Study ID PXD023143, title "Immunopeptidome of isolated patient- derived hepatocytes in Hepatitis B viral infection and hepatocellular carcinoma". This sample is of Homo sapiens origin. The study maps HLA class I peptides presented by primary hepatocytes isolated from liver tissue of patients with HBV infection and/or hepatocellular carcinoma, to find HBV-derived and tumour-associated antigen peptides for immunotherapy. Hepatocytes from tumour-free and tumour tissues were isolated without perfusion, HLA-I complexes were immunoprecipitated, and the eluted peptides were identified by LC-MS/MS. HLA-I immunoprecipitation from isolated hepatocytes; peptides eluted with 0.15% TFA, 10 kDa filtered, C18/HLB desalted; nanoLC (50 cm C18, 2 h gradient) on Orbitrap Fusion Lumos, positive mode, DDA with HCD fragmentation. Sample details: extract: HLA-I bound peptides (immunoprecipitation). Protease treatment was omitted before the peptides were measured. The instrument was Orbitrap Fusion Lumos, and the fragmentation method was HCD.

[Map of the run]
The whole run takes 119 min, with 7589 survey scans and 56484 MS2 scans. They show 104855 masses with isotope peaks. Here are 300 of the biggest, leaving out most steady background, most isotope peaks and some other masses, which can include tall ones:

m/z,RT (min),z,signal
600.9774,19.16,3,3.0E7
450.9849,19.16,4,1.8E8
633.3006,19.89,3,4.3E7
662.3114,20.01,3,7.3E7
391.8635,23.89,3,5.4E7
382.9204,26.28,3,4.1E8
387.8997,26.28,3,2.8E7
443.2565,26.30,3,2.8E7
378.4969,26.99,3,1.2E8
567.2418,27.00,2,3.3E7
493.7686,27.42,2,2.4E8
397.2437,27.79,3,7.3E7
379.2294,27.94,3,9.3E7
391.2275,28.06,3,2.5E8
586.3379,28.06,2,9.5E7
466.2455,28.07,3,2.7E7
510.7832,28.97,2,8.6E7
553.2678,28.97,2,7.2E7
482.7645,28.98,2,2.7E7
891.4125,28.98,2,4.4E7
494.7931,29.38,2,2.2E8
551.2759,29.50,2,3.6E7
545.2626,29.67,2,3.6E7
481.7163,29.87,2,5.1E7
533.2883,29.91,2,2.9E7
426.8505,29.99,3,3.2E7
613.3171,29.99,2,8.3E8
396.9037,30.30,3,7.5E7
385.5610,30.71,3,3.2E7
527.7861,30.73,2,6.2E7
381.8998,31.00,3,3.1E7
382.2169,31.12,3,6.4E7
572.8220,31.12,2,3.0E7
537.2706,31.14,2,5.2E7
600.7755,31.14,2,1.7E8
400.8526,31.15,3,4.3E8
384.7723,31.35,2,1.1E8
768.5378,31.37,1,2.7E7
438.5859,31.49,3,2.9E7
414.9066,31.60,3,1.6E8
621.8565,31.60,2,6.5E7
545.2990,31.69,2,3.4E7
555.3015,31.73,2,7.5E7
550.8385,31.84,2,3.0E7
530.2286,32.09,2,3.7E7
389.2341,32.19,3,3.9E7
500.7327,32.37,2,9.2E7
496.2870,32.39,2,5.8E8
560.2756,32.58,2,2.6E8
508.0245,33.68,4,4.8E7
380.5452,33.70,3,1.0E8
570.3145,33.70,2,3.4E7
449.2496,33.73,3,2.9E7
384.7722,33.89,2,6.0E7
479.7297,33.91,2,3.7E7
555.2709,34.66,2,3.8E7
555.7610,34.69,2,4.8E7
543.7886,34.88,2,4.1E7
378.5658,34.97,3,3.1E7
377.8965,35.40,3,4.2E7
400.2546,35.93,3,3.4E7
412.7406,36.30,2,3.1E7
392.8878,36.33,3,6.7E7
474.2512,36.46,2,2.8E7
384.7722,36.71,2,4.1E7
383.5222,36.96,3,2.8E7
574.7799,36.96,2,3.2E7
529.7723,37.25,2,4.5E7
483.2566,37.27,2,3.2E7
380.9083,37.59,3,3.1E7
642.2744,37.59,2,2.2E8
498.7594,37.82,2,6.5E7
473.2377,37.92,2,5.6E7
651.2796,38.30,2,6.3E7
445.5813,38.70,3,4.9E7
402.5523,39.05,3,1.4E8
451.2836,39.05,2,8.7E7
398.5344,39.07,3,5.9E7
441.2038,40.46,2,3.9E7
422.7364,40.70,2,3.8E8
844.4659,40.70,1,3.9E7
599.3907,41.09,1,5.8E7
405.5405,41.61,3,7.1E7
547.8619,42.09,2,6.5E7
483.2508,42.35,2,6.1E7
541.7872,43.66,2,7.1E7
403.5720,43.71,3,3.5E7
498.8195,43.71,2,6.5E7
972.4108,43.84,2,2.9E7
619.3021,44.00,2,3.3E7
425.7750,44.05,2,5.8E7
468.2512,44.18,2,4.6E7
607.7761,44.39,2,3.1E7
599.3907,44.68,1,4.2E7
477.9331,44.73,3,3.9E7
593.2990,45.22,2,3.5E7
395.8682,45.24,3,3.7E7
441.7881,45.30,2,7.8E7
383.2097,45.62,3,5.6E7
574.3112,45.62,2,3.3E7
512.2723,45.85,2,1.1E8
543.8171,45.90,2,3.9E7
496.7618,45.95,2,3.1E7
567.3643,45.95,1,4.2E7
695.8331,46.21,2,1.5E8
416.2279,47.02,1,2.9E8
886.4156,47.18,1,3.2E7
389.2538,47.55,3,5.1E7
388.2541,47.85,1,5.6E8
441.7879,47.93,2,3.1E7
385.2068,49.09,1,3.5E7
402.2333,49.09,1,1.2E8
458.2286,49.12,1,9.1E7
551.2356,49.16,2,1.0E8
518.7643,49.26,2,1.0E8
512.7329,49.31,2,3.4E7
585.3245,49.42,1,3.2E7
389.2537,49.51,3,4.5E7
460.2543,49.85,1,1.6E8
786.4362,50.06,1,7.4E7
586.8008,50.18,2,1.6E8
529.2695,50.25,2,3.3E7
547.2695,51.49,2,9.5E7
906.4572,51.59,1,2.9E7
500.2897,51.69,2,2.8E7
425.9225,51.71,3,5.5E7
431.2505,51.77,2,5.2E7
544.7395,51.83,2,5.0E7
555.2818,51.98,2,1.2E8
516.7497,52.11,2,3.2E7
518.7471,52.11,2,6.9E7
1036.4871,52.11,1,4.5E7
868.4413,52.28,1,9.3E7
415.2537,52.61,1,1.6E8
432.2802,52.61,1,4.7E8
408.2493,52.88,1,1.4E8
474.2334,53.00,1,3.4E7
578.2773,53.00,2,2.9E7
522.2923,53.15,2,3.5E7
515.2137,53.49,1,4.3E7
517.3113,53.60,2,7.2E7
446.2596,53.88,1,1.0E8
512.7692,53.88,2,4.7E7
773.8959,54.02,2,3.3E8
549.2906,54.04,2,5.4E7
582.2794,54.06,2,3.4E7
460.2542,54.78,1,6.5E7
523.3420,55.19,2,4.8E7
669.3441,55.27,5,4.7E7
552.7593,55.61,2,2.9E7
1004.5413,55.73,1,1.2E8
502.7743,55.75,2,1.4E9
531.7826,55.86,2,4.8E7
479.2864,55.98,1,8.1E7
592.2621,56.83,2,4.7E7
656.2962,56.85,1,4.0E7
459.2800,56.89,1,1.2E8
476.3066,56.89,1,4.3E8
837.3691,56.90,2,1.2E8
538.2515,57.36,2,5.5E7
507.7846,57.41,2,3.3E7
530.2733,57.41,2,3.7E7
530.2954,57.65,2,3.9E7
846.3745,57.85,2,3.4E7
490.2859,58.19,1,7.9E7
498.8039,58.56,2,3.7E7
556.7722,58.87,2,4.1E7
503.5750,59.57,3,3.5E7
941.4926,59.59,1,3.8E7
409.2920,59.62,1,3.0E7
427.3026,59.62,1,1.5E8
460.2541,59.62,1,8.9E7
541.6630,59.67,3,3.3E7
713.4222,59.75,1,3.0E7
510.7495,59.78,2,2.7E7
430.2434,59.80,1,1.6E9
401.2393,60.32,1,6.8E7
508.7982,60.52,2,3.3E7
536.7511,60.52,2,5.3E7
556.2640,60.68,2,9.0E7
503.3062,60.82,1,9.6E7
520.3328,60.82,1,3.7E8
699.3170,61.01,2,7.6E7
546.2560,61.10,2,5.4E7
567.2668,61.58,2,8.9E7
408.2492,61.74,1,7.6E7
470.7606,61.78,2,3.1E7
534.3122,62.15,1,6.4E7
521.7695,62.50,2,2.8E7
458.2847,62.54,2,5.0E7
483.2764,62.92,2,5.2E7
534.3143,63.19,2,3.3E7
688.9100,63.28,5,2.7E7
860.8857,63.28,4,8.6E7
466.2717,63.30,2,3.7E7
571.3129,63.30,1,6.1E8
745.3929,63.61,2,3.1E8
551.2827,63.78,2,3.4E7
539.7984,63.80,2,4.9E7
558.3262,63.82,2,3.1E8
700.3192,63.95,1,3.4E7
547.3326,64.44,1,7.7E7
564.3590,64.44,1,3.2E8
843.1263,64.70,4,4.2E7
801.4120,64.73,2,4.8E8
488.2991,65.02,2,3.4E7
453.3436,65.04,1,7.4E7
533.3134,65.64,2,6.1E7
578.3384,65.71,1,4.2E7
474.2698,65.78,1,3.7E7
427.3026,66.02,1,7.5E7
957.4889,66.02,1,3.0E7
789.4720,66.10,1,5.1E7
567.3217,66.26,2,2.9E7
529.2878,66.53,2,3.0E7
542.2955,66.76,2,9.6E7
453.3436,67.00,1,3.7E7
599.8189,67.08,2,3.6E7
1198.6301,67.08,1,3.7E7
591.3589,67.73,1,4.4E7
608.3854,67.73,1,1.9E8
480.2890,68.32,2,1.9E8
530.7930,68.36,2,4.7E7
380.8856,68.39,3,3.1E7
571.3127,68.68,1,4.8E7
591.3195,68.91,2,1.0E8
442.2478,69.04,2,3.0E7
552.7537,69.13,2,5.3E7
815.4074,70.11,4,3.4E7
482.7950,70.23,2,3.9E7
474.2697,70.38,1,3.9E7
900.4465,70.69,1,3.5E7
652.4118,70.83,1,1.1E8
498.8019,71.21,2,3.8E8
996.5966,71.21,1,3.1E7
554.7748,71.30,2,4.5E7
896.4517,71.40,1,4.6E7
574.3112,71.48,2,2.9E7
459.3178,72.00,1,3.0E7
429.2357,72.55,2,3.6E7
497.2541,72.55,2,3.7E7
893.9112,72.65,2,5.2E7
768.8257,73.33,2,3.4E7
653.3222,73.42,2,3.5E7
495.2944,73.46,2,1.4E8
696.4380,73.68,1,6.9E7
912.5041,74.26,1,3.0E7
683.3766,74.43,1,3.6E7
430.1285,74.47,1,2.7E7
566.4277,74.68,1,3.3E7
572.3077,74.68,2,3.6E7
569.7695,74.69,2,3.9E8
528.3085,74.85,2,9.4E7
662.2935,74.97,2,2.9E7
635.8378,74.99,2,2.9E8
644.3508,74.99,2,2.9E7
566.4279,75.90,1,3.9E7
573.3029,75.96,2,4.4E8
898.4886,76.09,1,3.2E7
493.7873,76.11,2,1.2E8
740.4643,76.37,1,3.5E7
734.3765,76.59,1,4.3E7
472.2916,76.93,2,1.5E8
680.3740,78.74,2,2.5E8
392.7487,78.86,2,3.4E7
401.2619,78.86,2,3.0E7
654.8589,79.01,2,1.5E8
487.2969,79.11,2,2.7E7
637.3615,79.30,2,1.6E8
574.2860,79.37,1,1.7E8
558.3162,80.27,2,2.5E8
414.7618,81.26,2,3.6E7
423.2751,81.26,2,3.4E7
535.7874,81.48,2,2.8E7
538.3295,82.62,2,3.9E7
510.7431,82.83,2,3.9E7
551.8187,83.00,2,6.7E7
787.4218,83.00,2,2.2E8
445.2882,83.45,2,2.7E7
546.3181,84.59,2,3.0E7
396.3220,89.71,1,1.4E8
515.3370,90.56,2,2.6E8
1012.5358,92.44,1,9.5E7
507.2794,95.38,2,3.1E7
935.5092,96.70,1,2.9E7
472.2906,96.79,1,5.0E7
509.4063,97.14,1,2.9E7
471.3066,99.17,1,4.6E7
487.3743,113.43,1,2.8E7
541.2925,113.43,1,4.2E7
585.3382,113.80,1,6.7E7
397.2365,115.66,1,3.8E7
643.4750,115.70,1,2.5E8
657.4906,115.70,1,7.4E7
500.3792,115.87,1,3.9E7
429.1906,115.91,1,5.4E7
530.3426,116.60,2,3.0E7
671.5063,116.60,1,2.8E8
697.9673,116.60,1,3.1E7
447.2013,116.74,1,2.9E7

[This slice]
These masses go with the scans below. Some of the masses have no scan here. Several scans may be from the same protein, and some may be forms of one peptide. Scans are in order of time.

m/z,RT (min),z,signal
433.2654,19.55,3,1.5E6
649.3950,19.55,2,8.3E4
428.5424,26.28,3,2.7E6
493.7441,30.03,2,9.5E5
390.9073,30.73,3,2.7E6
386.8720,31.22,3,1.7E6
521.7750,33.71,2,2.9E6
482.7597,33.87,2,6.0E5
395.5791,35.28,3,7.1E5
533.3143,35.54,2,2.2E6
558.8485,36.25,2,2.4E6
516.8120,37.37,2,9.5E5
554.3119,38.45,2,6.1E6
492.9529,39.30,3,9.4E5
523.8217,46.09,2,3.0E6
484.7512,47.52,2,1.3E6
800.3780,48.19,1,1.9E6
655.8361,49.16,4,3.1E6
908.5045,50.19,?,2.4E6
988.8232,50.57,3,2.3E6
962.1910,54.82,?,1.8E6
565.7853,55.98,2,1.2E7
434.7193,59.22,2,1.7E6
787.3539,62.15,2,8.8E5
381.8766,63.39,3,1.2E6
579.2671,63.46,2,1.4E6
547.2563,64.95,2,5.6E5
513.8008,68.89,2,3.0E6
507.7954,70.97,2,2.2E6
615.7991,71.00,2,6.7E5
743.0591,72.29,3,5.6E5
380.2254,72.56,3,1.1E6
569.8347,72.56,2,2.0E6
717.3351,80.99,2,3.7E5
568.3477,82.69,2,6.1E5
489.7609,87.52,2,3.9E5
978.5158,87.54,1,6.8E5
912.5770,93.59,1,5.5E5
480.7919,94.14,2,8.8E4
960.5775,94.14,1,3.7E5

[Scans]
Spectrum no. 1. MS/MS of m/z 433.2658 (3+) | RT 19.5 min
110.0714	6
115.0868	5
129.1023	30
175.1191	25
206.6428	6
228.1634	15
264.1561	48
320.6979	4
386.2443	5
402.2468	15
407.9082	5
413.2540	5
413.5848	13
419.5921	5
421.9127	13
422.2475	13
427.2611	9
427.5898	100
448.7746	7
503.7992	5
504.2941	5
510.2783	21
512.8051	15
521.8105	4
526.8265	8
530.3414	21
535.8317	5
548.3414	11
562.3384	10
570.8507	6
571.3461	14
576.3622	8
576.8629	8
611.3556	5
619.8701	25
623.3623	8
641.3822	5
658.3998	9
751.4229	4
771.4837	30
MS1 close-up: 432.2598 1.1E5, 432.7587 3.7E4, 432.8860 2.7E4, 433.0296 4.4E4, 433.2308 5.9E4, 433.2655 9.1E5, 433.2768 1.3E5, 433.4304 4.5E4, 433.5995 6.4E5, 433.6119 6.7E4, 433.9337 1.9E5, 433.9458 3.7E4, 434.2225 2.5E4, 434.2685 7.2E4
Top hit: RVRDIQKQVR - 99%
Assigned peaks:
* 175.12 = y1
* 206.64 = b3++
* 264.16 = b4++
* 320.70 = b5++
* 386.24 = y6++
* 402.25 = y3
* 427.26 = prec-H2O+++
* 427.59 = prec-NH3+++
* 448.77 = b7++
* 503.80 = b8-H2O++
* 504.29 = b8-NH3++
* 510.28 = b4-NH3
* 512.81 = b8++
* 521.81 = y8++
* 530.34 = y4
* 562.34 = b9++
* 571.35 = y9++
* 623.36 = b5-NH3
* 658.40 = y5
* 751.42 = b6-NH3
* 771.48 = y6

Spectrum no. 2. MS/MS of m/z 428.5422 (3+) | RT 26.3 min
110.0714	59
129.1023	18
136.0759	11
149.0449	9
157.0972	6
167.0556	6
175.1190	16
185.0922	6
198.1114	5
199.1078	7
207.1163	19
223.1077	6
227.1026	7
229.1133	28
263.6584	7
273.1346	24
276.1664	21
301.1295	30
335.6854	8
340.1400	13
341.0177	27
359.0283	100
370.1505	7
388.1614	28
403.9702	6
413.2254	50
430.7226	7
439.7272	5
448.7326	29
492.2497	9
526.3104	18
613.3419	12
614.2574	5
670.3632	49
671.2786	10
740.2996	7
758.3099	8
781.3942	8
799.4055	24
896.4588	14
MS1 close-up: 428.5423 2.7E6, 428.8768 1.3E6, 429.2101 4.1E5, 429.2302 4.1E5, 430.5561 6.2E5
Top hit: HYSPEGSLHTR - 99%
Assigned peaks:
* 110.07 = Imm-H
* 136.08 = Imm-Y
* 157.10 = internal-SP-CO
* 175.12 = y1
* 185.09 = internal-SP
* 198.11 = y3-H2O++
* 199.11 = internal-PE-CO
* 207.12 = y3++
* 227.10 = internal-PE
* 263.66 = y4++
* 273.13 = a2
* 276.17 = y2
* 301.13 = b2
* 335.69 = y6++
* 370.15 = b3-H2O
* 388.16 = b3
* 413.23 = y3
* 439.73 = y8-H2O++
* 448.73 = y8++
* 492.25 = y9++
* 526.31 = y4
* 613.34 = y5
* 614.26 = b5
* 670.36 = y6
* 671.28 = b6
* 740.30 = b7-H2O
* 758.31 = b7
* 781.39 = y7-H2O
* 799.41 = y7
* 896.46 = y8

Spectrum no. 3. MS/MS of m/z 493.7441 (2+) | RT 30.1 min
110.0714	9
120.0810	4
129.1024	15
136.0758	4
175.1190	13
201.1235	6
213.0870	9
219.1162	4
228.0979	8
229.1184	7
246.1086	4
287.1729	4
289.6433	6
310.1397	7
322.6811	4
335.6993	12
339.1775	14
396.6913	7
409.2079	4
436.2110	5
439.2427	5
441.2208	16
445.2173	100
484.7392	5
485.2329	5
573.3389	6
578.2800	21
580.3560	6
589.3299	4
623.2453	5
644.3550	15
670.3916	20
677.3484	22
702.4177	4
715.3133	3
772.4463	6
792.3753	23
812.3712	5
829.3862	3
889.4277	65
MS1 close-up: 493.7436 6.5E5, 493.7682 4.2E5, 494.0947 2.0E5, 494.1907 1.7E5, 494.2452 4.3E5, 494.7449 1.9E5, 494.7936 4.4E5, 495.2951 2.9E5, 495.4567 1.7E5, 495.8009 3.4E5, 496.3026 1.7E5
Top hit: PPDVHHER - 99%
Assigned peaks:
* 110.07 = Imm-H
* 175.12 = y1
* 213.09 = internal-PD
* 289.64 = y4++
* 310.14 = b3
* 339.18 = y5++
* 396.69 = y6++
* 409.21 = b4
* 436.21 = y7-H2O++
* 441.22 = y3
* 445.22 = y7++
* 484.74 = prec-H2O++
* 485.23 = prec-NH3++
* 578.28 = y4
* 677.35 = y5
* 715.31 = internal-PDVHHE
* 792.38 = y6
* 812.37 = b7
* 889.43 = y7

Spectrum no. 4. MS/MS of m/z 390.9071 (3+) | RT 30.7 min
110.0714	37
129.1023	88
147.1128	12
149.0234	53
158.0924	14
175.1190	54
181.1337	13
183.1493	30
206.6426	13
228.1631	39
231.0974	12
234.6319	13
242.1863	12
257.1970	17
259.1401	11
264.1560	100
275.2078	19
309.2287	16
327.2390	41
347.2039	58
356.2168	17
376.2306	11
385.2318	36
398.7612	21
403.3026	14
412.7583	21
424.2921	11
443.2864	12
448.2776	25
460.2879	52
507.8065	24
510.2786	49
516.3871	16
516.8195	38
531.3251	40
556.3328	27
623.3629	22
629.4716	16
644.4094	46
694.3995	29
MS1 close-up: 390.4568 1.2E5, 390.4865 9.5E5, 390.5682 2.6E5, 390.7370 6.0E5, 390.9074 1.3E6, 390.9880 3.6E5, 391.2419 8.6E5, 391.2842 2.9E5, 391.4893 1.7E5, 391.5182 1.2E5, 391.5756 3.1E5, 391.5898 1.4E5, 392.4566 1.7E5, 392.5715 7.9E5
Top hit: RVRDIAIATR - 99%
Assigned peaks:
* 158.09 = y1-NH3
* 175.12 = y1
* 206.64 = b3++
* 259.14 = y2-NH3
* 264.16 = b4++
* 347.20 = y3
* 356.22 = b6++
* 385.23 = prec-NH3+++
* 412.76 = b7++
* 448.28 = b8++
* 460.29 = y4
* 507.81 = y9++
* 510.28 = b4-NH3
* 531.33 = y5
* 623.36 = b5-NH3
* 644.41 = y6
* 694.40 = b6-NH3

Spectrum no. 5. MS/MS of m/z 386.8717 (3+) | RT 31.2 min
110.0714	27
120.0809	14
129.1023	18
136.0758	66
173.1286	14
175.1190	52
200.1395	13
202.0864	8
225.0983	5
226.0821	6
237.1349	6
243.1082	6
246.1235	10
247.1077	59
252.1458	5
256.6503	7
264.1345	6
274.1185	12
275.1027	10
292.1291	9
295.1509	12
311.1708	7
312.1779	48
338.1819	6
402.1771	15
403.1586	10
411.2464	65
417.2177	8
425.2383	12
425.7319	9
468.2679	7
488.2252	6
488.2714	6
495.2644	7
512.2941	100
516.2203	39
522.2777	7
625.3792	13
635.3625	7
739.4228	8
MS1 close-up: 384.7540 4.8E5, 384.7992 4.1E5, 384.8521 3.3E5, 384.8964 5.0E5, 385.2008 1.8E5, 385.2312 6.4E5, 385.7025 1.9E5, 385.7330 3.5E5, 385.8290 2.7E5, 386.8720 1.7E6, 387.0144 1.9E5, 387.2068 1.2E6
Top hit: QYQNITVHR - 99%
Assigned peaks:
* 110.07 = Imm-H
* 136.08 = Imm-Y
* 175.12 = y1
* 237.13 = internal-VH
* 243.11 = internal-QN
* 256.65 = y4++
* 264.13 = a2
* 274.12 = b2-H2O
* 275.10 = b2-NH3
* 292.13 = b2
* 295.15 = y2-NH3
* 312.18 = y2
* 338.18 = internal-TVH
* 402.18 = b3-H2O
* 403.16 = b3-NH3
* 411.25 = y3
* 425.24 = y7-H2O++
* 425.73 = y7-NH3++
* 495.26 = y4-NH3
* 512.29 = y4
* 516.22 = b4-H2O
* 625.38 = y5
* 739.42 = y6

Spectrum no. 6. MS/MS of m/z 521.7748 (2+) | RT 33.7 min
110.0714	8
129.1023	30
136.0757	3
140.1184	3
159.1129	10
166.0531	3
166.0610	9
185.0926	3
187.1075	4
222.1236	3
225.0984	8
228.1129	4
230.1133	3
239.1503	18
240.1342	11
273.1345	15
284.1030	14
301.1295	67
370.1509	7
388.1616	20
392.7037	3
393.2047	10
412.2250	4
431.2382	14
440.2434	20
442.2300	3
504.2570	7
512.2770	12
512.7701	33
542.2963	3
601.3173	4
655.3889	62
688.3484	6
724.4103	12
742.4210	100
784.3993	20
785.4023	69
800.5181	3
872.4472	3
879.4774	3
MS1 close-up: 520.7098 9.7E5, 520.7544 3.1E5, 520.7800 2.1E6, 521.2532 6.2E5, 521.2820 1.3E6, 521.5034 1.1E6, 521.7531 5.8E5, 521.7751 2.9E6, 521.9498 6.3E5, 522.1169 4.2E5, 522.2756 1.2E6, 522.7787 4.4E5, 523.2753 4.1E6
Top hit: YHSPGRNVL - 90%
Assigned peaks:
* 110.07 = Imm-H
* 136.08 = Imm-Y
* 185.09 = internal-SP
* 225.10 = internal-HS
* 273.13 = a2
* 301.13 = b2
* 370.15 = b3-H2O
* 388.16 = b3
* 431.24 = y8-H2O++
* 440.24 = y8++
* 512.77 = prec-H2O++
* 655.39 = y6
* 724.41 = y7-H2O
* 742.42 = y7
* 879.48 = y8

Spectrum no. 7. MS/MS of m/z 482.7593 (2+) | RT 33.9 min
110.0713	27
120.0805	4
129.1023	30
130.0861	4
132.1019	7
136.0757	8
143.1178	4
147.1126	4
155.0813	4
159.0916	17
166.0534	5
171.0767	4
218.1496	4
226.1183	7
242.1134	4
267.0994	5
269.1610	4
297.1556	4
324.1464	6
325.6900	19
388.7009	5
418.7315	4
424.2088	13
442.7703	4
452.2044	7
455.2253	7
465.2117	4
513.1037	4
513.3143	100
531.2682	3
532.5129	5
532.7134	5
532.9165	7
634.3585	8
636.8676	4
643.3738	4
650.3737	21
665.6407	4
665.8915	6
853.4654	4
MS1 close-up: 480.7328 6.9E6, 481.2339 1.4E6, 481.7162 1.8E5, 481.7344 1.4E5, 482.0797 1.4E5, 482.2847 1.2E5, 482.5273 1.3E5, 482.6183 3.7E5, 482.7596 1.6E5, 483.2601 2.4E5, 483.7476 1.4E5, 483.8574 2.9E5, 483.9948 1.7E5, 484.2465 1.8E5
Top hit: GAWHPARVA - 95%
Assigned peaks:
* 110.07 = Imm-H
* 159.09 = Imm-W
* 324.15 = internal-WH
* 325.69 = y6++
* 388.70 = b7++
* 418.73 = y7++
* 424.21 = a4
* 452.20 = b4
* 513.31 = y5
* 650.37 = y6

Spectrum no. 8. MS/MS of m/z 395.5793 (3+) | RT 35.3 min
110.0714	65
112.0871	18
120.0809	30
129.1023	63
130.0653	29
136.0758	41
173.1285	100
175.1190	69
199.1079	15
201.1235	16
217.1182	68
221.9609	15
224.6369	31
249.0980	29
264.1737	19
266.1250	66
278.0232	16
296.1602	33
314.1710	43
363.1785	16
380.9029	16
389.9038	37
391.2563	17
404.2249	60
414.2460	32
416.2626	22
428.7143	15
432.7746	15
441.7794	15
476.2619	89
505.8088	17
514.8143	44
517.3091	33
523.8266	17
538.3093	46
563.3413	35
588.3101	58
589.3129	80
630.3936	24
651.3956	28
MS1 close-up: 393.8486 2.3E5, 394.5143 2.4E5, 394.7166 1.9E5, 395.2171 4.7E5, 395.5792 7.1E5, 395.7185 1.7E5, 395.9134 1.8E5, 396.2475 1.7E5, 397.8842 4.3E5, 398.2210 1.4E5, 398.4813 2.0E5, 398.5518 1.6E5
Top hit: RLRELLTQR - 99%
Assigned peaks:
* 112.09 = Imm-R-NH3
* 175.12 = y1
* 389.90 = prec-NH3+++
* 391.26 = b6++
* 404.22 = y3
* 432.77 = b7-H2O++
* 441.78 = b7++
* 505.81 = b8++
* 514.81 = y8++
* 517.31 = y4
* 538.31 = b4-NH3
* 630.39 = y5
* 651.40 = b5-NH3

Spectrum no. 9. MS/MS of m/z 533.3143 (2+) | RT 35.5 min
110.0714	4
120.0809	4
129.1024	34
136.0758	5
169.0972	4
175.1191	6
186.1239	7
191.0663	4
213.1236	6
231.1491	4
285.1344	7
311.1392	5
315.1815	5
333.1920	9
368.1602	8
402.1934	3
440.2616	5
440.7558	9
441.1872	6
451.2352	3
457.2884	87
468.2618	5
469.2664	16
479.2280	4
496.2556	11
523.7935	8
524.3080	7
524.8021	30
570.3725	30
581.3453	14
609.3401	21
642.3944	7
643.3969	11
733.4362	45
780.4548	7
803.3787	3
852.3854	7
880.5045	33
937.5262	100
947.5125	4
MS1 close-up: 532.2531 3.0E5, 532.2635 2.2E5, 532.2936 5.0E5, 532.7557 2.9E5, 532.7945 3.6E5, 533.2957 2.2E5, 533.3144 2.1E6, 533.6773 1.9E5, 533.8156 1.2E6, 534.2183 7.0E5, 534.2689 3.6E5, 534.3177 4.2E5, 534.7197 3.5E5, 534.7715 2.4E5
Top hit: KGFYIPKGR - 99%
Assigned peaks:
* 120.08 = Imm-F
* 136.08 = Imm-Y
* 169.10 = b2-NH3
* 175.12 = y1
* 186.12 = b2
* 311.14 = internal-FY
* 315.18 = b3-H2O
* 333.19 = b3
* 368.16 = internal-GFY
* 440.26 = y4-NH3
* 440.76 = y7++
* 457.29 = y4
* 468.26 = a4
* 469.27 = y8++
* 479.23 = b4-NH3
* 496.26 = b4
* 524.31 = prec-H2O++
* 524.80 = prec-NH3++
* 570.37 = y5
* 581.35 = a5
* 609.34 = b5
* 733.44 = y6
* 880.50 = y7
* 937.53 = y8

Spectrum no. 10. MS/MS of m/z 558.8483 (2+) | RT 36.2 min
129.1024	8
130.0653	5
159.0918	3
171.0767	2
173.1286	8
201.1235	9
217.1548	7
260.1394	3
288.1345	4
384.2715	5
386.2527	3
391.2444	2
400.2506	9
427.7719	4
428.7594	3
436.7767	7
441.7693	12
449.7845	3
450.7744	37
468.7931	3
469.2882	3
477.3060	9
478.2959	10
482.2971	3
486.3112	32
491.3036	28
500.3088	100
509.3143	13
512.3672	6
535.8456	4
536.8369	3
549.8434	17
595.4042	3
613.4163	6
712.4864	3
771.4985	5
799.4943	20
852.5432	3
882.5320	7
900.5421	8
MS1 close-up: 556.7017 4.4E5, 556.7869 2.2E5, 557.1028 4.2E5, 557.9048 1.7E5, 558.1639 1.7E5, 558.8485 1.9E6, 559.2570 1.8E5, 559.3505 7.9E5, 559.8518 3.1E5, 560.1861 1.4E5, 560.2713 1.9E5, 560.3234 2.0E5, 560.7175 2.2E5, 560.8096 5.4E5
Top hit: RVKKTWTVV - 99%
Assigned peaks:
* 159.09 = Imm-W
* 173.13 = internal-TV-CO
* 201.12 = internal-TV
* 217.15 = y2
* 260.14 = internal-TW-CO
* 288.13 = internal-TW
* 384.27 = b3
* 391.24 = b6-H2O++
* 400.25 = b6++
* 441.77 = b7-H2O++
* 450.77 = b7++
* 491.30 = b8-H2O++
* 500.31 = b8++
* 512.37 = b4
* 549.84 = prec-H2O++
* 595.40 = b5-H2O
* 613.42 = b5
* 771.50 = a6
* 799.49 = b6
* 882.53 = b7-H2O
* 900.54 = b7

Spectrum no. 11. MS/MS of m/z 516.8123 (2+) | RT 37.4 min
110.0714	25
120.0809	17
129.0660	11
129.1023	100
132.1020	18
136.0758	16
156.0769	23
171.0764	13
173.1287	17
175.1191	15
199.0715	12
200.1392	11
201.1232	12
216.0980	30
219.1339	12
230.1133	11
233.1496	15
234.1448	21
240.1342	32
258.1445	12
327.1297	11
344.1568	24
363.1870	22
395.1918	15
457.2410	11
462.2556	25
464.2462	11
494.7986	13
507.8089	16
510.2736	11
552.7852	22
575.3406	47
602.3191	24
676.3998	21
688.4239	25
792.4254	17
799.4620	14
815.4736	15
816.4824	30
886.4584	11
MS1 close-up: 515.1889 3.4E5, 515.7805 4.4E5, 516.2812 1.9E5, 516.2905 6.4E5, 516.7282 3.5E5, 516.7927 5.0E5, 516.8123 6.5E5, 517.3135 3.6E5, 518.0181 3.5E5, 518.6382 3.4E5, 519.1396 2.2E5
Top hit: SLRLVTSTR - 85%
Assigned peaks:
* 173.13 = a2
* 175.12 = y1
* 201.12 = b2
* 464.25 = y4
* 507.81 = prec-H2O++
* 676.40 = y6
* 815.47 = y7-NH3

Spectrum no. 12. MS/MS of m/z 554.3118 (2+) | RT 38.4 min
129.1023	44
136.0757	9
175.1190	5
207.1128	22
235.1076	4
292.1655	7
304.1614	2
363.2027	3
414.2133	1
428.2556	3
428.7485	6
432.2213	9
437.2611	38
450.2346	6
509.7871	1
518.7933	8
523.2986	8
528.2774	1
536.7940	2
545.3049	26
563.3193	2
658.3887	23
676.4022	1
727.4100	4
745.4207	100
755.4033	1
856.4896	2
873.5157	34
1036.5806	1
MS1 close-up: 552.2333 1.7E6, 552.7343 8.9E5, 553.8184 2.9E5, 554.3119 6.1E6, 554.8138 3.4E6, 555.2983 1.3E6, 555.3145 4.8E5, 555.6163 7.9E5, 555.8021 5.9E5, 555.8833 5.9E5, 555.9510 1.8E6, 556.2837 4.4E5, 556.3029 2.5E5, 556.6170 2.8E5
Top hit: AYKSILQER - 99%
Assigned peaks:
* 136.08 = Imm-Y
* 175.12 = y1
* 207.11 = a2
* 235.11 = b2
* 292.17 = internal-YK
* 304.16 = y2
* 363.20 = b3
* 414.21 = y3-H2O
* 428.26 = y7-H2O++
* 428.75 = y7-NH3++
* 432.22 = y3
* 437.26 = y7++
* 450.23 = b4
* 509.79 = y8-H2O++
* 518.79 = y8++
* 528.28 = y4-NH3
* 545.30 = y4
* 563.32 = b5
* 658.39 = y5
* 676.40 = b6
* 727.41 = y6-H2O
* 745.42 = y6
* 856.49 = y7-NH3
* 873.52 = y7
* 1036.58 = y8

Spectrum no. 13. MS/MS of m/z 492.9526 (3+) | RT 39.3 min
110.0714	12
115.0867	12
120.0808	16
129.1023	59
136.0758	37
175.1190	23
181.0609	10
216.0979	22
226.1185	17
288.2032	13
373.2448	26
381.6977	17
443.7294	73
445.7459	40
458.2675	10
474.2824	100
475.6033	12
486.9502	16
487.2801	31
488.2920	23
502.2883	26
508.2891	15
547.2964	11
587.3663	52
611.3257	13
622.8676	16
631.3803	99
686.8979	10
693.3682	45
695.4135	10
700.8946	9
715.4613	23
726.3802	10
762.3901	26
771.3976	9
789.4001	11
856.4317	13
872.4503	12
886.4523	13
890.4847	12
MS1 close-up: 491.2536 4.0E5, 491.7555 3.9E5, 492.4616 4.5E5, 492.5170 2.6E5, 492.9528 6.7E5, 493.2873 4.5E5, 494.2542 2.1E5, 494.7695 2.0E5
Top hit: SQFRKDKIWLR - 99%
Assigned peaks:
* 120.08 = Imm-F
* 175.12 = y1
* 216.10 = b2
* 288.20 = y2
* 381.70 = b6++
* 445.75 = b7++
* 474.28 = y3
* 486.95 = prec-H2O+++
* 487.28 = prec-NH3+++
* 502.29 = b8++
* 547.30 = internal-FRKD
* 587.37 = y4
* 622.87 = y9-NH3++
* 631.38 = y9++
* 686.90 = y10-NH3++
* 695.41 = y10++
* 715.46 = y5
* 762.39 = b6
* 890.48 = b7

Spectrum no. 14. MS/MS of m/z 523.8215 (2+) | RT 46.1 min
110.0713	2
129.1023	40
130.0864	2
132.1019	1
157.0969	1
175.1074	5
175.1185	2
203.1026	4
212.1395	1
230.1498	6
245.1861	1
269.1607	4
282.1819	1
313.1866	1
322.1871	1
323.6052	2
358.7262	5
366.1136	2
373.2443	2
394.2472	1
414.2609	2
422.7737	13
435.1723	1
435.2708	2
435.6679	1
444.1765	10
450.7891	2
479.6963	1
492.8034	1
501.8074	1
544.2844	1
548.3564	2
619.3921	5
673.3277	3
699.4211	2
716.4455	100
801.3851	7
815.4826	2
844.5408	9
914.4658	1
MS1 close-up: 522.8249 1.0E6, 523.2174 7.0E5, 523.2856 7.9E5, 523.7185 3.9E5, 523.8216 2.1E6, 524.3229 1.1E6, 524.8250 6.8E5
Top hit: TTKPAIIFR - 99%
Assigned peaks:
* 175.11 = a2
* 175.12 = y1
* 203.10 = b2
* 212.14 = internal-TK-H2O
* 230.15 = internal-TK
* 282.18 = internal-PAI
* 313.19 = b3-H2O
* 322.19 = y2
* 358.73 = y6++
* 414.26 = y7-NH3++
* 422.77 = y7++
* 435.27 = y3
* 548.36 = y4
* 619.39 = y5
* 699.42 = y6-NH3
* 716.45 = y6
* 844.54 = y7

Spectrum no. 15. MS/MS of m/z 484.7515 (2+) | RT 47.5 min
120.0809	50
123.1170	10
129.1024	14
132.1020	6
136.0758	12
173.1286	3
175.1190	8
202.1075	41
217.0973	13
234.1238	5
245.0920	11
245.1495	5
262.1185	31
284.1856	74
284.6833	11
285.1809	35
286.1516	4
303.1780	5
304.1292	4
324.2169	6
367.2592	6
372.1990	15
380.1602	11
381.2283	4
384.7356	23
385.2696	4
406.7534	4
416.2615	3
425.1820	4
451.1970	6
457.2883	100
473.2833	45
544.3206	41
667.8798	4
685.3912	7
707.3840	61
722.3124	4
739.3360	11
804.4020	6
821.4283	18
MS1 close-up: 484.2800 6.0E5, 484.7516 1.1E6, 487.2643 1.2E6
Top hit: FNYAGLQR - 99%
Assigned peaks:
* 120.08 = Imm-F
* 136.08 = Imm-Y
* 175.12 = y1
* 234.12 = a2
* 245.09 = b2-NH3
* 262.12 = b2
* 286.15 = y2-NH3
* 303.18 = y2
* 416.26 = y3
* 425.18 = b3
* 473.28 = y4
* 544.32 = y5
* 707.38 = y6
* 804.40 = y7-NH3
* 821.43 = y7

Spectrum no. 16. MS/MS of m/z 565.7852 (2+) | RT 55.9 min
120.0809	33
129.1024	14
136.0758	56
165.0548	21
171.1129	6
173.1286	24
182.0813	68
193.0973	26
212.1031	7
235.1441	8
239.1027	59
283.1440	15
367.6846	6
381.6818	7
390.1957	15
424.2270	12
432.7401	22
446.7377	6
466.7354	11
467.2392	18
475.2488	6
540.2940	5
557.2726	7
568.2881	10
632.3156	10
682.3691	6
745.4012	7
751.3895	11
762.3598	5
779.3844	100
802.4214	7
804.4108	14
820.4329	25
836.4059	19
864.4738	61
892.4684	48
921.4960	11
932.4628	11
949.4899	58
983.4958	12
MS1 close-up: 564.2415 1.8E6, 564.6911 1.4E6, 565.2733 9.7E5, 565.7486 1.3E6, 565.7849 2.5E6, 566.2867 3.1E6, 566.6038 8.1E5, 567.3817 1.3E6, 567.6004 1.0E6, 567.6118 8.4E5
Top hit: FYRTPNLGY - 99%
Assigned peaks:
* 120.08 = Imm-F
* 136.08 = Imm-Y
* 171.11 = internal-LG
* 182.08 = y1
* 212.10 = internal-PN
* 239.10 = y2
* 283.14 = a2
* 381.68 = b6-NH3++
* 390.20 = b6++
* 446.74 = b7++
* 466.74 = b8-NH3++
* 467.24 = b3
* 475.25 = b8++
* 540.29 = a4
* 557.27 = prec-NH3++
* 568.29 = b4
* 751.39 = a6
* 762.36 = b6-NH3
* 779.38 = b6
* 802.42 = y7-H2O
* 820.43 = y7
* 864.47 = a7
* 892.47 = b7
* 921.50 = a8
* 932.46 = b8-NH3
* 949.49 = b8
* 983.50 = y8

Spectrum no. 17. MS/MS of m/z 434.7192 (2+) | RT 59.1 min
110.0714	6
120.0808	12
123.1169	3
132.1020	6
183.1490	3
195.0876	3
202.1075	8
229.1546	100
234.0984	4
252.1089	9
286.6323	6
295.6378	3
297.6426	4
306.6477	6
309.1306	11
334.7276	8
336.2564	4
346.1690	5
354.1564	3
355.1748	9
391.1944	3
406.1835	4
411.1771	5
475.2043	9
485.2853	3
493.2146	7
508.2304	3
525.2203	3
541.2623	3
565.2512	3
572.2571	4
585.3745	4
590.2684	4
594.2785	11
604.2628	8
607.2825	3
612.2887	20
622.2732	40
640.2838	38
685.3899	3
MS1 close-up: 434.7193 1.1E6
Top hit: GGHGPSFPL - 95%
Assigned peaks:
* 110.07 = Imm-H
* 120.08 = Imm-F
* 132.10 = y1
* 195.09 = internal-GH
* 229.15 = y2
* 234.10 = b3-H2O
* 252.11 = b3
* 309.13 = b4
* 406.18 = b5
* 475.20 = b6-H2O
* 493.21 = b6
* 612.29 = a7
* 622.27 = b7-H2O
* 640.28 = b7

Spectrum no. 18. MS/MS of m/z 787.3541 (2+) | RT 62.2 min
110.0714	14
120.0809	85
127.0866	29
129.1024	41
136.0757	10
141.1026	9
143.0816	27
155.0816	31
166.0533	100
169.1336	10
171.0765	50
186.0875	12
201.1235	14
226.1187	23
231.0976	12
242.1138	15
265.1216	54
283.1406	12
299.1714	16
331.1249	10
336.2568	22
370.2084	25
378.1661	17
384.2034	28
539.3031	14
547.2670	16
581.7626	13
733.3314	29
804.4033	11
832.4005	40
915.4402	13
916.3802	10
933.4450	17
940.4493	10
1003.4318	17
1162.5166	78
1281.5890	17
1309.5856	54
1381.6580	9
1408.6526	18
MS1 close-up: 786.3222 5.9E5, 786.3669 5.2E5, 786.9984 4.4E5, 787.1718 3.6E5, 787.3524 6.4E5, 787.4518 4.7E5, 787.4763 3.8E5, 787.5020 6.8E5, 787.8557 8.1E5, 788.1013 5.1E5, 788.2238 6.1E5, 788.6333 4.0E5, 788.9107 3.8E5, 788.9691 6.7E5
Top hit: FVHYGEVTNDFVM[Oxidation] - 99%
Assigned peaks:
* 110.07 = Imm-H
* 120.08 = Imm-F
* 136.08 = Imm-Y
* 166.05 = y1
* 201.12 = y2-CH4SO
* 265.12 = y2
* 331.12 = internal-TND
* 384.20 = b3
* 547.27 = b4
* 581.76 = b10++
* 733.33 = b6
* 804.40 = a7
* 832.40 = b7
* 915.44 = b8-H2O
* 933.45 = b8
* 1162.52 = b10
* 1281.59 = a11
* 1309.59 = b11
* 1408.65 = b12

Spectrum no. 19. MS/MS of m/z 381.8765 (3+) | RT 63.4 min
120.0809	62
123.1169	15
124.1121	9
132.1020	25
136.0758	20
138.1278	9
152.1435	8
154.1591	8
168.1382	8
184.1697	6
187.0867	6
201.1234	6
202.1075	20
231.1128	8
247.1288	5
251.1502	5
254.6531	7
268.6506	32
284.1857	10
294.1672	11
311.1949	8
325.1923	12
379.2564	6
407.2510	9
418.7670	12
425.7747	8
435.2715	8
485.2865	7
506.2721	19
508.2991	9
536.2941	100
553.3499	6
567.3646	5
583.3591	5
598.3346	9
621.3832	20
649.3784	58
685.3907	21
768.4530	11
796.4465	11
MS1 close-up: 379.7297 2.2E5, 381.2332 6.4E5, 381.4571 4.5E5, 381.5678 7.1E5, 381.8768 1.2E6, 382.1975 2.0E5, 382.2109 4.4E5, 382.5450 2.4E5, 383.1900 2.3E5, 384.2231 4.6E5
Top hit: RHIEIFTDL - 99%
Assigned peaks:
* 120.08 = Imm-F
* 132.10 = y1
* 247.13 = y2
* 251.15 = internal-HI
* 268.65 = b4++
* 294.17 = b2
* 325.19 = b5++
* 379.26 = a3
* 407.25 = b3
* 508.30 = a4
* 536.29 = b4
* 621.38 = a5
* 649.38 = b5
* 768.45 = a6
* 796.45 = b6

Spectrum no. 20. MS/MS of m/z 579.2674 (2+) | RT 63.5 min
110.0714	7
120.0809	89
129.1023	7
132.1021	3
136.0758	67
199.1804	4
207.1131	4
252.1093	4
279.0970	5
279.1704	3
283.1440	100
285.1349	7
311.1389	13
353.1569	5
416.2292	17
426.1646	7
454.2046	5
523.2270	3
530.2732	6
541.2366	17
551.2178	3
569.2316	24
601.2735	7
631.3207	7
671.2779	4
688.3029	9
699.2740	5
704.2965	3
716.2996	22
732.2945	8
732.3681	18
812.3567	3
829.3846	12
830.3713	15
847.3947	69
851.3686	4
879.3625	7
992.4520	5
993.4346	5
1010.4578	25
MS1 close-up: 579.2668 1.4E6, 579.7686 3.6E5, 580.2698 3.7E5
Top hit: FYDTTNHFL - 99%
Assigned peaks:
* 110.07 = Imm-H
* 120.08 = Imm-F
* 132.10 = y1
* 136.08 = Imm-Y
* 252.11 = internal-NH
* 279.10 = internal-YD
* 279.17 = y2
* 283.14 = a2
* 285.13 = internal-HF
* 311.14 = b2
* 353.16 = internal-TNH
* 416.23 = y3
* 426.16 = b3
* 454.20 = internal-TTNH
* 530.27 = y4
* 631.32 = y5
* 732.37 = y6
* 829.38 = y7-H2O
* 830.37 = y7-NH3
* 847.39 = y7
* 851.37 = a7
* 879.36 = b7
* 992.45 = y8-H2O
* 993.43 = y8-NH3
* 1010.46 = y8

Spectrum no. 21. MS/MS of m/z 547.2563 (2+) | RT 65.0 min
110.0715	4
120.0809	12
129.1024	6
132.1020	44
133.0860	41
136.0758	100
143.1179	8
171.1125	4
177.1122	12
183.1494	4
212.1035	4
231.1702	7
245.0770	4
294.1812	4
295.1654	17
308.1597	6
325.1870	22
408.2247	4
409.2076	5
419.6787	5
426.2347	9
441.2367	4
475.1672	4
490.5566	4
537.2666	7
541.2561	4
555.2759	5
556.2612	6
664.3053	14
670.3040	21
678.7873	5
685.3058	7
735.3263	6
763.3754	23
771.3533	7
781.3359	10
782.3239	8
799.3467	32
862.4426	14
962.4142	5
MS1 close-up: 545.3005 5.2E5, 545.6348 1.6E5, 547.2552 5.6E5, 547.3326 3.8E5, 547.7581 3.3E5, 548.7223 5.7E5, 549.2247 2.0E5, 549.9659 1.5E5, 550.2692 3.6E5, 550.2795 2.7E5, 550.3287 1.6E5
Top hit: NPITEDEYL - 99%
Assigned peaks:
* 132.10 = y1
* 136.08 = Imm-Y
* 212.10 = b2
* 245.08 = internal-ED
* 295.17 = y2
* 308.16 = b3-NH3
* 325.19 = b3
* 408.22 = b4-H2O
* 409.21 = b4-NH3
* 426.23 = b4
* 441.24 = internal-PITE
* 475.17 = internal-TEDE
* 537.27 = b5-H2O
* 555.28 = b5
* 556.26 = internal-PITED
* 670.30 = b6
* 685.31 = internal-PITEDE
* 771.35 = a7
* 781.34 = b7-H2O
* 782.32 = b7-NH3
* 799.35 = b7
* 962.41 = b8

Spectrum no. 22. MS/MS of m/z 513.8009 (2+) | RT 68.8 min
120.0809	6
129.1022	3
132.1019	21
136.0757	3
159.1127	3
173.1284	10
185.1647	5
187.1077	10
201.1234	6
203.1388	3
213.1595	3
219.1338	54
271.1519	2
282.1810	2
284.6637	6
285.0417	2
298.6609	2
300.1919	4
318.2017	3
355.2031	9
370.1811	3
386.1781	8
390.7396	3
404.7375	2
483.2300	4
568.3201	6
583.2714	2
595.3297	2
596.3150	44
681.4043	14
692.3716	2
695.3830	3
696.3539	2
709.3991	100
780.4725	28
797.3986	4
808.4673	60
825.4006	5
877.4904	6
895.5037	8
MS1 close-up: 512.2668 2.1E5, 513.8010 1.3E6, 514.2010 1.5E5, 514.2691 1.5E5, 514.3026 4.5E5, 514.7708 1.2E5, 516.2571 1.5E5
Top hit: NRDPILVSL - 99%
Assigned peaks:
* 132.10 = y1
* 159.11 = internal-VS-CO
* 185.16 = internal-LV-CO
* 187.11 = internal-VS
* 201.12 = y2-H2O
* 213.16 = internal-LV
* 219.13 = y2
* 271.15 = b2
* 298.66 = b5++
* 300.19 = y3-H2O
* 318.20 = y3
* 355.20 = b6++
* 386.18 = b3
* 404.74 = b7++
* 483.23 = b4
* 568.32 = a5
* 596.32 = b5
* 681.40 = a6
* 692.37 = b6-NH3
* 709.40 = b6
* 780.47 = a7
* 808.47 = b7
* 877.49 = b8-H2O
* 895.50 = b8

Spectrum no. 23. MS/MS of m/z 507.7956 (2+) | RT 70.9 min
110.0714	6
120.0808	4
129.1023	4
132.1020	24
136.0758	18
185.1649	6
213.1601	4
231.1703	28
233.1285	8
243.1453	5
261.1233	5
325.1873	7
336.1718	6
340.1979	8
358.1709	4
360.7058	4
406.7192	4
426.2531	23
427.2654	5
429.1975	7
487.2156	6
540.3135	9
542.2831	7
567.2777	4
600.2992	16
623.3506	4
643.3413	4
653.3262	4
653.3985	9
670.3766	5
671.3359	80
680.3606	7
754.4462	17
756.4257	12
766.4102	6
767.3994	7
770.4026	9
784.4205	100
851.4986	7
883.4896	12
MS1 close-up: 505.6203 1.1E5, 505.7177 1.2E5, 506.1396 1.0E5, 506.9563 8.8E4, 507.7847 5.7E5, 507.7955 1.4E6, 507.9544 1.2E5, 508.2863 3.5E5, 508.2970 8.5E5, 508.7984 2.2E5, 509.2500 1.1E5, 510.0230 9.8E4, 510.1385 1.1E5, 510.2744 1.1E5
Top hit: NKDEIALVL - 98%
Assigned peaks:
* 132.10 = y1
* 213.16 = y2-H2O
* 231.17 = y2
* 243.15 = b2
* 336.17 = b6++
* 358.17 = b3
* 429.20 = internal-DEIA
* 487.22 = b4
* 600.30 = b5
* 643.34 = a6
* 653.33 = b6-H2O
* 671.34 = b6
* 756.43 = a7
* 766.41 = b7-H2O
* 767.40 = b7-NH3
* 784.42 = b7
* 883.49 = b8

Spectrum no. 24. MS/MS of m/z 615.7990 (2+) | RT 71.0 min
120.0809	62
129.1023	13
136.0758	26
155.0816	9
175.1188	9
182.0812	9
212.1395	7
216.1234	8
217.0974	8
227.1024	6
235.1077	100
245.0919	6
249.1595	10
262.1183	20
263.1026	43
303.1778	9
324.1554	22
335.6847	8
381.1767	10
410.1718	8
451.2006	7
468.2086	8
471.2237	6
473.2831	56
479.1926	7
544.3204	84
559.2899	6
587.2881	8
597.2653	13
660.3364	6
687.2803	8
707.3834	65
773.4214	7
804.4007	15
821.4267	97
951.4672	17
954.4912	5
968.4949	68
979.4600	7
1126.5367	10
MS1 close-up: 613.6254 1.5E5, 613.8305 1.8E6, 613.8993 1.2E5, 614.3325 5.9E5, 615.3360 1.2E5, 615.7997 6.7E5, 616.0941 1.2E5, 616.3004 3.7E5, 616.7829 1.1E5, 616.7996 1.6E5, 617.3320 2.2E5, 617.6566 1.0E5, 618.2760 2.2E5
Compared with scan 15, the neutral mass is about 262.09 Da heavier. Shared peaks include that scan's y1, y2, y4, y5, y6 and y7. Moved by the same mass: scan 15's b3 to 687.28 (b5 here).
Top hit: DFFNYAGLQR - 99%
Assigned peaks:
* 120.08 = Imm-F
* 136.08 = Imm-Y
* 175.12 = y1
* 235.11 = a2
* 245.09 = b2-H2O
* 262.12 = internal-FN
* 263.10 = b2
* 303.18 = y2
* 410.17 = b3
* 473.28 = y4
* 544.32 = y5
* 687.28 = b5
* 707.38 = y6
* 804.40 = y7-NH3
* 821.43 = y7
* 951.47 = y8-NH3
* 968.49 = y8

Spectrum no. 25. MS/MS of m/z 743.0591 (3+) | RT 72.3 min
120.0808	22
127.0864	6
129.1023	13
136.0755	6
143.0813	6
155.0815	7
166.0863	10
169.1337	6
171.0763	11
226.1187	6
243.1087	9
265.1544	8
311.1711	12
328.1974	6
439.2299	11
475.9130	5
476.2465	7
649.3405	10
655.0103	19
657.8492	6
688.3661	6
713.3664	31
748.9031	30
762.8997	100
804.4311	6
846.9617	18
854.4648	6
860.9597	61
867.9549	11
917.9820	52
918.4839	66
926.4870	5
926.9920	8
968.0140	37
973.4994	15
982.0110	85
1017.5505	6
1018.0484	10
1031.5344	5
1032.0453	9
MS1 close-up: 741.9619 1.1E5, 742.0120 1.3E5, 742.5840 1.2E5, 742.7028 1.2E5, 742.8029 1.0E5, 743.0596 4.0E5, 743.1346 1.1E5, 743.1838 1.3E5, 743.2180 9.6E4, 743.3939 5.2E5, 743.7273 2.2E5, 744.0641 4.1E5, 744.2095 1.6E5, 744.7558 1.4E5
Top hit: LDWARERLEQQVPVNQVF - 90%
Assigned peaks:
* 120.08 = Imm-F
* 166.09 = y1
* 243.11 = internal-NQ
* 265.15 = y2
* 311.17 = internal-PVN
* 439.23 = internal-PVNQ
* 649.34 = b10++
* 713.37 = b11++
* 762.90 = b12++
* 860.96 = b14++
* 917.98 = b15++
* 918.48 = b15++ M+1
* 973.50 = b16-NH3++
* 982.01 = b16++

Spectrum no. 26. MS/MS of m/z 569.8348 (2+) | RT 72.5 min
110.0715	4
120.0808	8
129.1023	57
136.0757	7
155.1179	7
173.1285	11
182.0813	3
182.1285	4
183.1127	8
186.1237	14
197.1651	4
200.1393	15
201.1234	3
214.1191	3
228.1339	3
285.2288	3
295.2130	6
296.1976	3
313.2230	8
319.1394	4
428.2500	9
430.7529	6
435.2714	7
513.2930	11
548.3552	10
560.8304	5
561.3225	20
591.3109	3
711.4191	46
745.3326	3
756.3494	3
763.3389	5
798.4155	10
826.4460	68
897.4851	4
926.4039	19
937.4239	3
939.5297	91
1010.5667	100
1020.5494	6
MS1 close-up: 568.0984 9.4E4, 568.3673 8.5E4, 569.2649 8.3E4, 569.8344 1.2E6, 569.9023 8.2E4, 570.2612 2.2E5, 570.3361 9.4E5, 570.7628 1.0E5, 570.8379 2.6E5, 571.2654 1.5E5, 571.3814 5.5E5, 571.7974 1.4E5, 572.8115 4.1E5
Top hit: KAIDYIRFL - 99%
Assigned peaks:
* 120.08 = Imm-F
* 136.08 = Imm-Y
* 182.13 = b2-H2O
* 183.11 = b2-NH3
* 200.14 = b2
* 285.23 = a3
* 295.21 = b3-H2O
* 296.20 = b3-NH3
* 313.22 = b3
* 428.25 = b4
* 430.75 = b7++
* 435.27 = y3
* 548.36 = y4
* 560.83 = prec-H2O++
* 561.32 = prec-NH3++
* 591.31 = b5
* 711.42 = y5
* 826.45 = y6
* 939.53 = y7
* 1010.57 = y8

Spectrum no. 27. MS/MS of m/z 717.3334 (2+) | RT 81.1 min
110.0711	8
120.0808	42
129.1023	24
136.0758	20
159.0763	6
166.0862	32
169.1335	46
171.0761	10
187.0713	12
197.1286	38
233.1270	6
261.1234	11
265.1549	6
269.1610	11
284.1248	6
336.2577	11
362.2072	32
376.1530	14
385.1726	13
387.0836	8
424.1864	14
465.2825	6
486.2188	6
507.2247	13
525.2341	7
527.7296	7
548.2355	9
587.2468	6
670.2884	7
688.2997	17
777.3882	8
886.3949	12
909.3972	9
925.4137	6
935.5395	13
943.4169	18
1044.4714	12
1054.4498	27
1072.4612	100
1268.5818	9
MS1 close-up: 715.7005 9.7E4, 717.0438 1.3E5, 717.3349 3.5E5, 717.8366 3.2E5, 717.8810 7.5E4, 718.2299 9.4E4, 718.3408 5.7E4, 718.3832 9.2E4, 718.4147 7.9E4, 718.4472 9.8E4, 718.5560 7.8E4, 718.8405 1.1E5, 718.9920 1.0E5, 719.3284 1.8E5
Top hit: YPYYTPTGEPVF - 98%
Assigned peaks:
* 120.08 = Imm-F
* 136.08 = Imm-Y
* 159.08 = internal-TG
* 166.09 = y1
* 169.13 = internal-PV-CO
* 187.07 = internal-GE
* 197.13 = internal-PV
* 233.13 = a2
* 261.12 = b2
* 265.15 = y2
* 284.12 = internal-GEP
* 362.21 = y3
* 385.17 = internal-PTGE
* 424.19 = b3
* 525.23 = internal-PYYT
* 587.25 = b4
* 670.29 = b5-H2O
* 688.30 = b5
* 886.39 = b7
* 925.41 = b8-H2O
* 943.42 = b8
* 1044.47 = a9
* 1054.45 = b9-H2O
* 1072.46 = b9
* 1268.58 = b11

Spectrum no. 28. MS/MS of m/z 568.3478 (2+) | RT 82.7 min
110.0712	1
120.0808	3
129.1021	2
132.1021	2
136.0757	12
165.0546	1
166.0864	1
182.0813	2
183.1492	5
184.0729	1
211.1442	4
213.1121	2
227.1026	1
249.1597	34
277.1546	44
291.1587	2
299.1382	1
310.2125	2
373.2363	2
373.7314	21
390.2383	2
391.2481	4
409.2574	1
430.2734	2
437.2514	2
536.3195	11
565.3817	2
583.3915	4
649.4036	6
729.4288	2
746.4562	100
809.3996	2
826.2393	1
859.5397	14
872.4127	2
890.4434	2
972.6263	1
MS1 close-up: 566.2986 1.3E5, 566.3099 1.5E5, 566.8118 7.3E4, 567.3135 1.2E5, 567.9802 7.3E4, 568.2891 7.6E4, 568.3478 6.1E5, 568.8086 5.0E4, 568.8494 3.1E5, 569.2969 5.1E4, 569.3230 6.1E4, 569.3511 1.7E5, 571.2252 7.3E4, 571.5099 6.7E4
Top hit: YLIPIVVRY - 99%
Assigned peaks:
* 136.08 = Imm-Y
* 182.08 = y1
* 183.15 = internal-IP-CO
* 211.14 = internal-IP
* 249.16 = a2
* 277.15 = b2
* 310.21 = internal-PIV
* 373.73 = y6++
* 390.24 = b3
* 430.27 = y7++
* 437.25 = y3
* 536.32 = y4
* 565.38 = internal-PIVVR
* 649.40 = y5
* 729.43 = y6-NH3
* 746.46 = y6
* 859.54 = y7
* 972.63 = y8

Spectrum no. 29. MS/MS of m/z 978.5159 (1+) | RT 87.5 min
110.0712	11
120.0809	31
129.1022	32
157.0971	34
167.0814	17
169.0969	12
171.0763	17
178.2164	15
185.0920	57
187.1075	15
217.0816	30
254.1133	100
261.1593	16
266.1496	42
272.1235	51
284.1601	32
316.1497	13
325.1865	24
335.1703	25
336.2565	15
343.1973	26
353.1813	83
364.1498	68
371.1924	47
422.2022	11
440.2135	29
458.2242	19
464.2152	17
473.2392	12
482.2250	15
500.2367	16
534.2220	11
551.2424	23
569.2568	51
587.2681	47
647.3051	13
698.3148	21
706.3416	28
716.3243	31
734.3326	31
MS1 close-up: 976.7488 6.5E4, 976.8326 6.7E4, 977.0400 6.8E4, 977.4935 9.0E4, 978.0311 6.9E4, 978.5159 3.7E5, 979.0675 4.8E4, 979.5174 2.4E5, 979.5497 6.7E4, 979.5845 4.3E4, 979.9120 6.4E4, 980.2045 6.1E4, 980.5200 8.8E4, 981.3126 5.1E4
Top hit: SPSVSEFLL - 95%
Assigned peaks:
* 120.08 = Imm-F
* 157.10 = a2
* 169.10 = internal-SV-H2O
* 185.09 = b2
* 187.11 = internal-SV
* 217.08 = internal-SE
* 261.16 = internal-FL
* 266.15 = internal-PSV-H2O
* 272.12 = b3
* 284.16 = internal-PSV
* 316.15 = internal-VSE
* 343.20 = a4
* 353.18 = b4-H2O
* 364.15 = internal-SEF
* 371.19 = b4
* 440.21 = b5-H2O
* 458.22 = b5
* 500.24 = internal-PSVSE
* 569.26 = b6-H2O
* 587.27 = b6
* 647.31 = internal-PSVSEF
* 706.34 = a7
* 716.32 = b7-H2O
* 734.33 = b7

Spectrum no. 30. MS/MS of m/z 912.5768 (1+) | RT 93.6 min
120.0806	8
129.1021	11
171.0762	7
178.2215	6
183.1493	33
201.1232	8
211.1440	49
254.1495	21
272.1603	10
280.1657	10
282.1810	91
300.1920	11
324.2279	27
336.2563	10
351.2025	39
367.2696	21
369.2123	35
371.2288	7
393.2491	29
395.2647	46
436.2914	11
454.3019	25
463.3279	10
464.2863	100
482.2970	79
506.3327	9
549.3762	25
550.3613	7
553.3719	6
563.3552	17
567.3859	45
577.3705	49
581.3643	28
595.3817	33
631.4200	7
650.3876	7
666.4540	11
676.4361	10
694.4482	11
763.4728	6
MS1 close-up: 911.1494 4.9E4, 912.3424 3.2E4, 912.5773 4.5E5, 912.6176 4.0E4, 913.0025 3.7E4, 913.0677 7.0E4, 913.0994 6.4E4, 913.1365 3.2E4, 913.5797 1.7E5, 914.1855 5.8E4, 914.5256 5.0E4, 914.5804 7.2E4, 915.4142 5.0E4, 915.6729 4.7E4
Top hit: LPLASLVSI - 45% / LPLASIVSL - 45%
Mass alone cannot separate the I and L versions.
Assigned peaks (best match):
* 183.15 = a2
* 201.12 = y2-H2O
* 211.14 = b2
* 254.15 = internal-LAS-H2O
* 272.16 = internal-LAS
* 282.18 = internal-PLA
* 300.19 = y3-H2O
* 324.23 = b3
* 367.27 = a4
* 369.21 = internal-PLAS
* 371.23 = internal-ASLV
* 395.26 = b4
* 454.30 = a5
* 464.29 = b5-H2O
* 482.30 = b5
* 567.39 = a6
* 577.37 = b6-H2O
* 581.36 = internal-PLASLV
* 595.38 = b6
* 666.45 = a7
* 676.44 = b7-H2O
* 694.45 = b7
* 763.47 = b8-H2O

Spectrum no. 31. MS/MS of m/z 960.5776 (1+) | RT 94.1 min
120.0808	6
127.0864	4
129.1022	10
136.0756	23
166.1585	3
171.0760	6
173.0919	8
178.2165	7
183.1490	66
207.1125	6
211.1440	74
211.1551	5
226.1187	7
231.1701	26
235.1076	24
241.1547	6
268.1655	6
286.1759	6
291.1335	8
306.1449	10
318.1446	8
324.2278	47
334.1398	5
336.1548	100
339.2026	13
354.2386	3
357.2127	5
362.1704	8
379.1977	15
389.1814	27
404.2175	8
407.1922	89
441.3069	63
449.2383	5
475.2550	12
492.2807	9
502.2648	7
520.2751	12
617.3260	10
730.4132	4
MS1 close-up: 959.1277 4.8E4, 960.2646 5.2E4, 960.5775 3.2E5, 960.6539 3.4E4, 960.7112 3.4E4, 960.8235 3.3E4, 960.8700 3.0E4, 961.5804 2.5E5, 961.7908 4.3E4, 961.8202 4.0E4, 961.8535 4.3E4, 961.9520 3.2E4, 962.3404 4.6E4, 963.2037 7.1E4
Top hit: TAYAIPILV - 99%
Assigned peaks:
* 136.08 = Imm-Y
* 173.09 = b2
* 183.15 = internal-IP-CO
* 207.11 = internal-AY-CO
* 211.14 = internal-IP
* 231.17 = y2
* 235.11 = internal-AY
* 306.14 = internal-AYA
* 324.23 = internal-IPI
* 336.15 = b3
* 379.20 = a4
* 389.18 = b4-H2O
* 407.19 = b4
* 441.31 = y4
* 492.28 = a5
* 502.26 = b5-H2O
* 520.28 = b5
* 617.33 = b6
* 730.41 = b7

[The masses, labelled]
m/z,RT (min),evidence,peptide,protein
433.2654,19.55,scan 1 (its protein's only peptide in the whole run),RVRDIQKQVR,DHCR24 (rests on one peptide)
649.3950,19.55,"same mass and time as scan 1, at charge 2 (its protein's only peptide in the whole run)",RVRDIQKQVR,DHCR24 (rests on one peptide)
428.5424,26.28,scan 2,HYSPEGSLHTR,XDH
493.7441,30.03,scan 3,PPDVHHER,SLC30A7
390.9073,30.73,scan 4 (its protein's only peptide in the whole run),RVRDIAIATR,ATAD3B (or a close relative) (rests on one peptide)
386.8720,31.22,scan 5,QYQNITVHR,XRCC5
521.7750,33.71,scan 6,YHSPGRNVL,SREBF1
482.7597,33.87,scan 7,GAWHPARVA,RPL3
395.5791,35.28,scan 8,RLRELLTQR,CORO2A
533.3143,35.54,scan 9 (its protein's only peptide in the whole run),KGFYIPKGR,CYP1A1 (rests on one peptide)
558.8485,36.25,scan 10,RVKKTWTVV,XRCC5
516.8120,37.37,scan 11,SLRLVTSTR,XDH
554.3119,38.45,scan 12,AYKSILQER,XRCC5
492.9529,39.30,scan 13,SQFRKDKIWLR,MDN1
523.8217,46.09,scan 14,TTKPAIIFR,HCFC1
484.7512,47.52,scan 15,FNYAGLQR,GUSB
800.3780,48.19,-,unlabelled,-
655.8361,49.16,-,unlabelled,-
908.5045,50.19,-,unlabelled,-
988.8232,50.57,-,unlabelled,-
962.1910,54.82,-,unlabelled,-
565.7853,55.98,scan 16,FYRTPNLGY,XDH
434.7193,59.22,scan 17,GGHGPSFPL,XRCC5
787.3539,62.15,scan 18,FVHYGEVTNDFVM[Oxidation],RPL3
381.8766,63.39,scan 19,RHIEIFTDL,XRCC5
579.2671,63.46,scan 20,FYDTTNHFL,HYAL1
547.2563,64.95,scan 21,NPITEDEYL,GBP4
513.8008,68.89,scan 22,NRDPILVSL,CORO2A
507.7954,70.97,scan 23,NKDEIALVL,XRCC5
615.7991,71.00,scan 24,DFFNYAGLQR,GUSB
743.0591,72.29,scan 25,LDWARERLEQQVPVNQVF,RPL3
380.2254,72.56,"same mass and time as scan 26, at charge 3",KAIDYIRFL,SREBF1
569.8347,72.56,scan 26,KAIDYIRFL,SREBF1
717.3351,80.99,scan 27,YPYYTPTGEPVF,HYAL1
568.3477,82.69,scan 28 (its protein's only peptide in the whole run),YLIPIVVRY,PPP4R1L (rests on one peptide)
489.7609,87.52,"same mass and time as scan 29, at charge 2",SPSVSEFLL,ENG
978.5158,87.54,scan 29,SPSVSEFLL,ENG
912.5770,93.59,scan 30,LPLASLVSI (I or L uncertain),ENG (or a close relative)
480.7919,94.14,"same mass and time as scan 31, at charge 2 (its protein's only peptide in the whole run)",TAYAIPILV,SLC38A4 (rests on one peptide)
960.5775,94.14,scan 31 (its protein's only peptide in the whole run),TAYAIPILV,SLC38A4 (rests on one peptide)

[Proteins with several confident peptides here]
- Scans 2, 11 and 16: 3 peptides of Xanthine dehydrogenase/oxidase (XDH, P47989). These scans cover residues 605-613, 1133-1141 and 1213-1223 of its 1333 residues.
- Scans 5, 10, 12, 17, 19 and 23: 6 peptides of X-ray repair cross-complementing protein 5 (XRCC5, P13010). These scans cover residues 50-58, 73-81, 130-138, 186-194 and 263-279 of its 732 residues.
- Scans 6 and 26: 2 peptides of Sterol regulatory element-binding protein 1 (SREBF1, P36956). These scans cover residues 365-373 and 522-530 of its 1147 residues.
- Scans 7, 18 and 25: 3 peptides of Large ribosomal subunit protein uL3 (RPL3, P39023). These scans cover residues 194-211, 255-263 and 320-332 of its 403 residues.
- Scans 8 and 22: 2 peptides of Coronin-2A (CORO2A, Q92828). These scans cover residues 389-397 and 496-504 of its 525 residues.
- Scans 15 and 24: 2 peptides of Beta-glucuronidase (GUSB, P08236). These scans cover residues 207-216 of its 651 residues.
- Scans 20 and 27: 2 peptides of Hyaluronidase-1 (HYAL1, Q12794). These scans cover residues 82-93 and 290-298 of its 435 residues.
- Scans 29 and 30: 2 peptides of Endoglin (ENG, P17813). These scans cover residues 317-325 and 480-488 of its 658 residues. 1 of the peptides could also come from a close relative.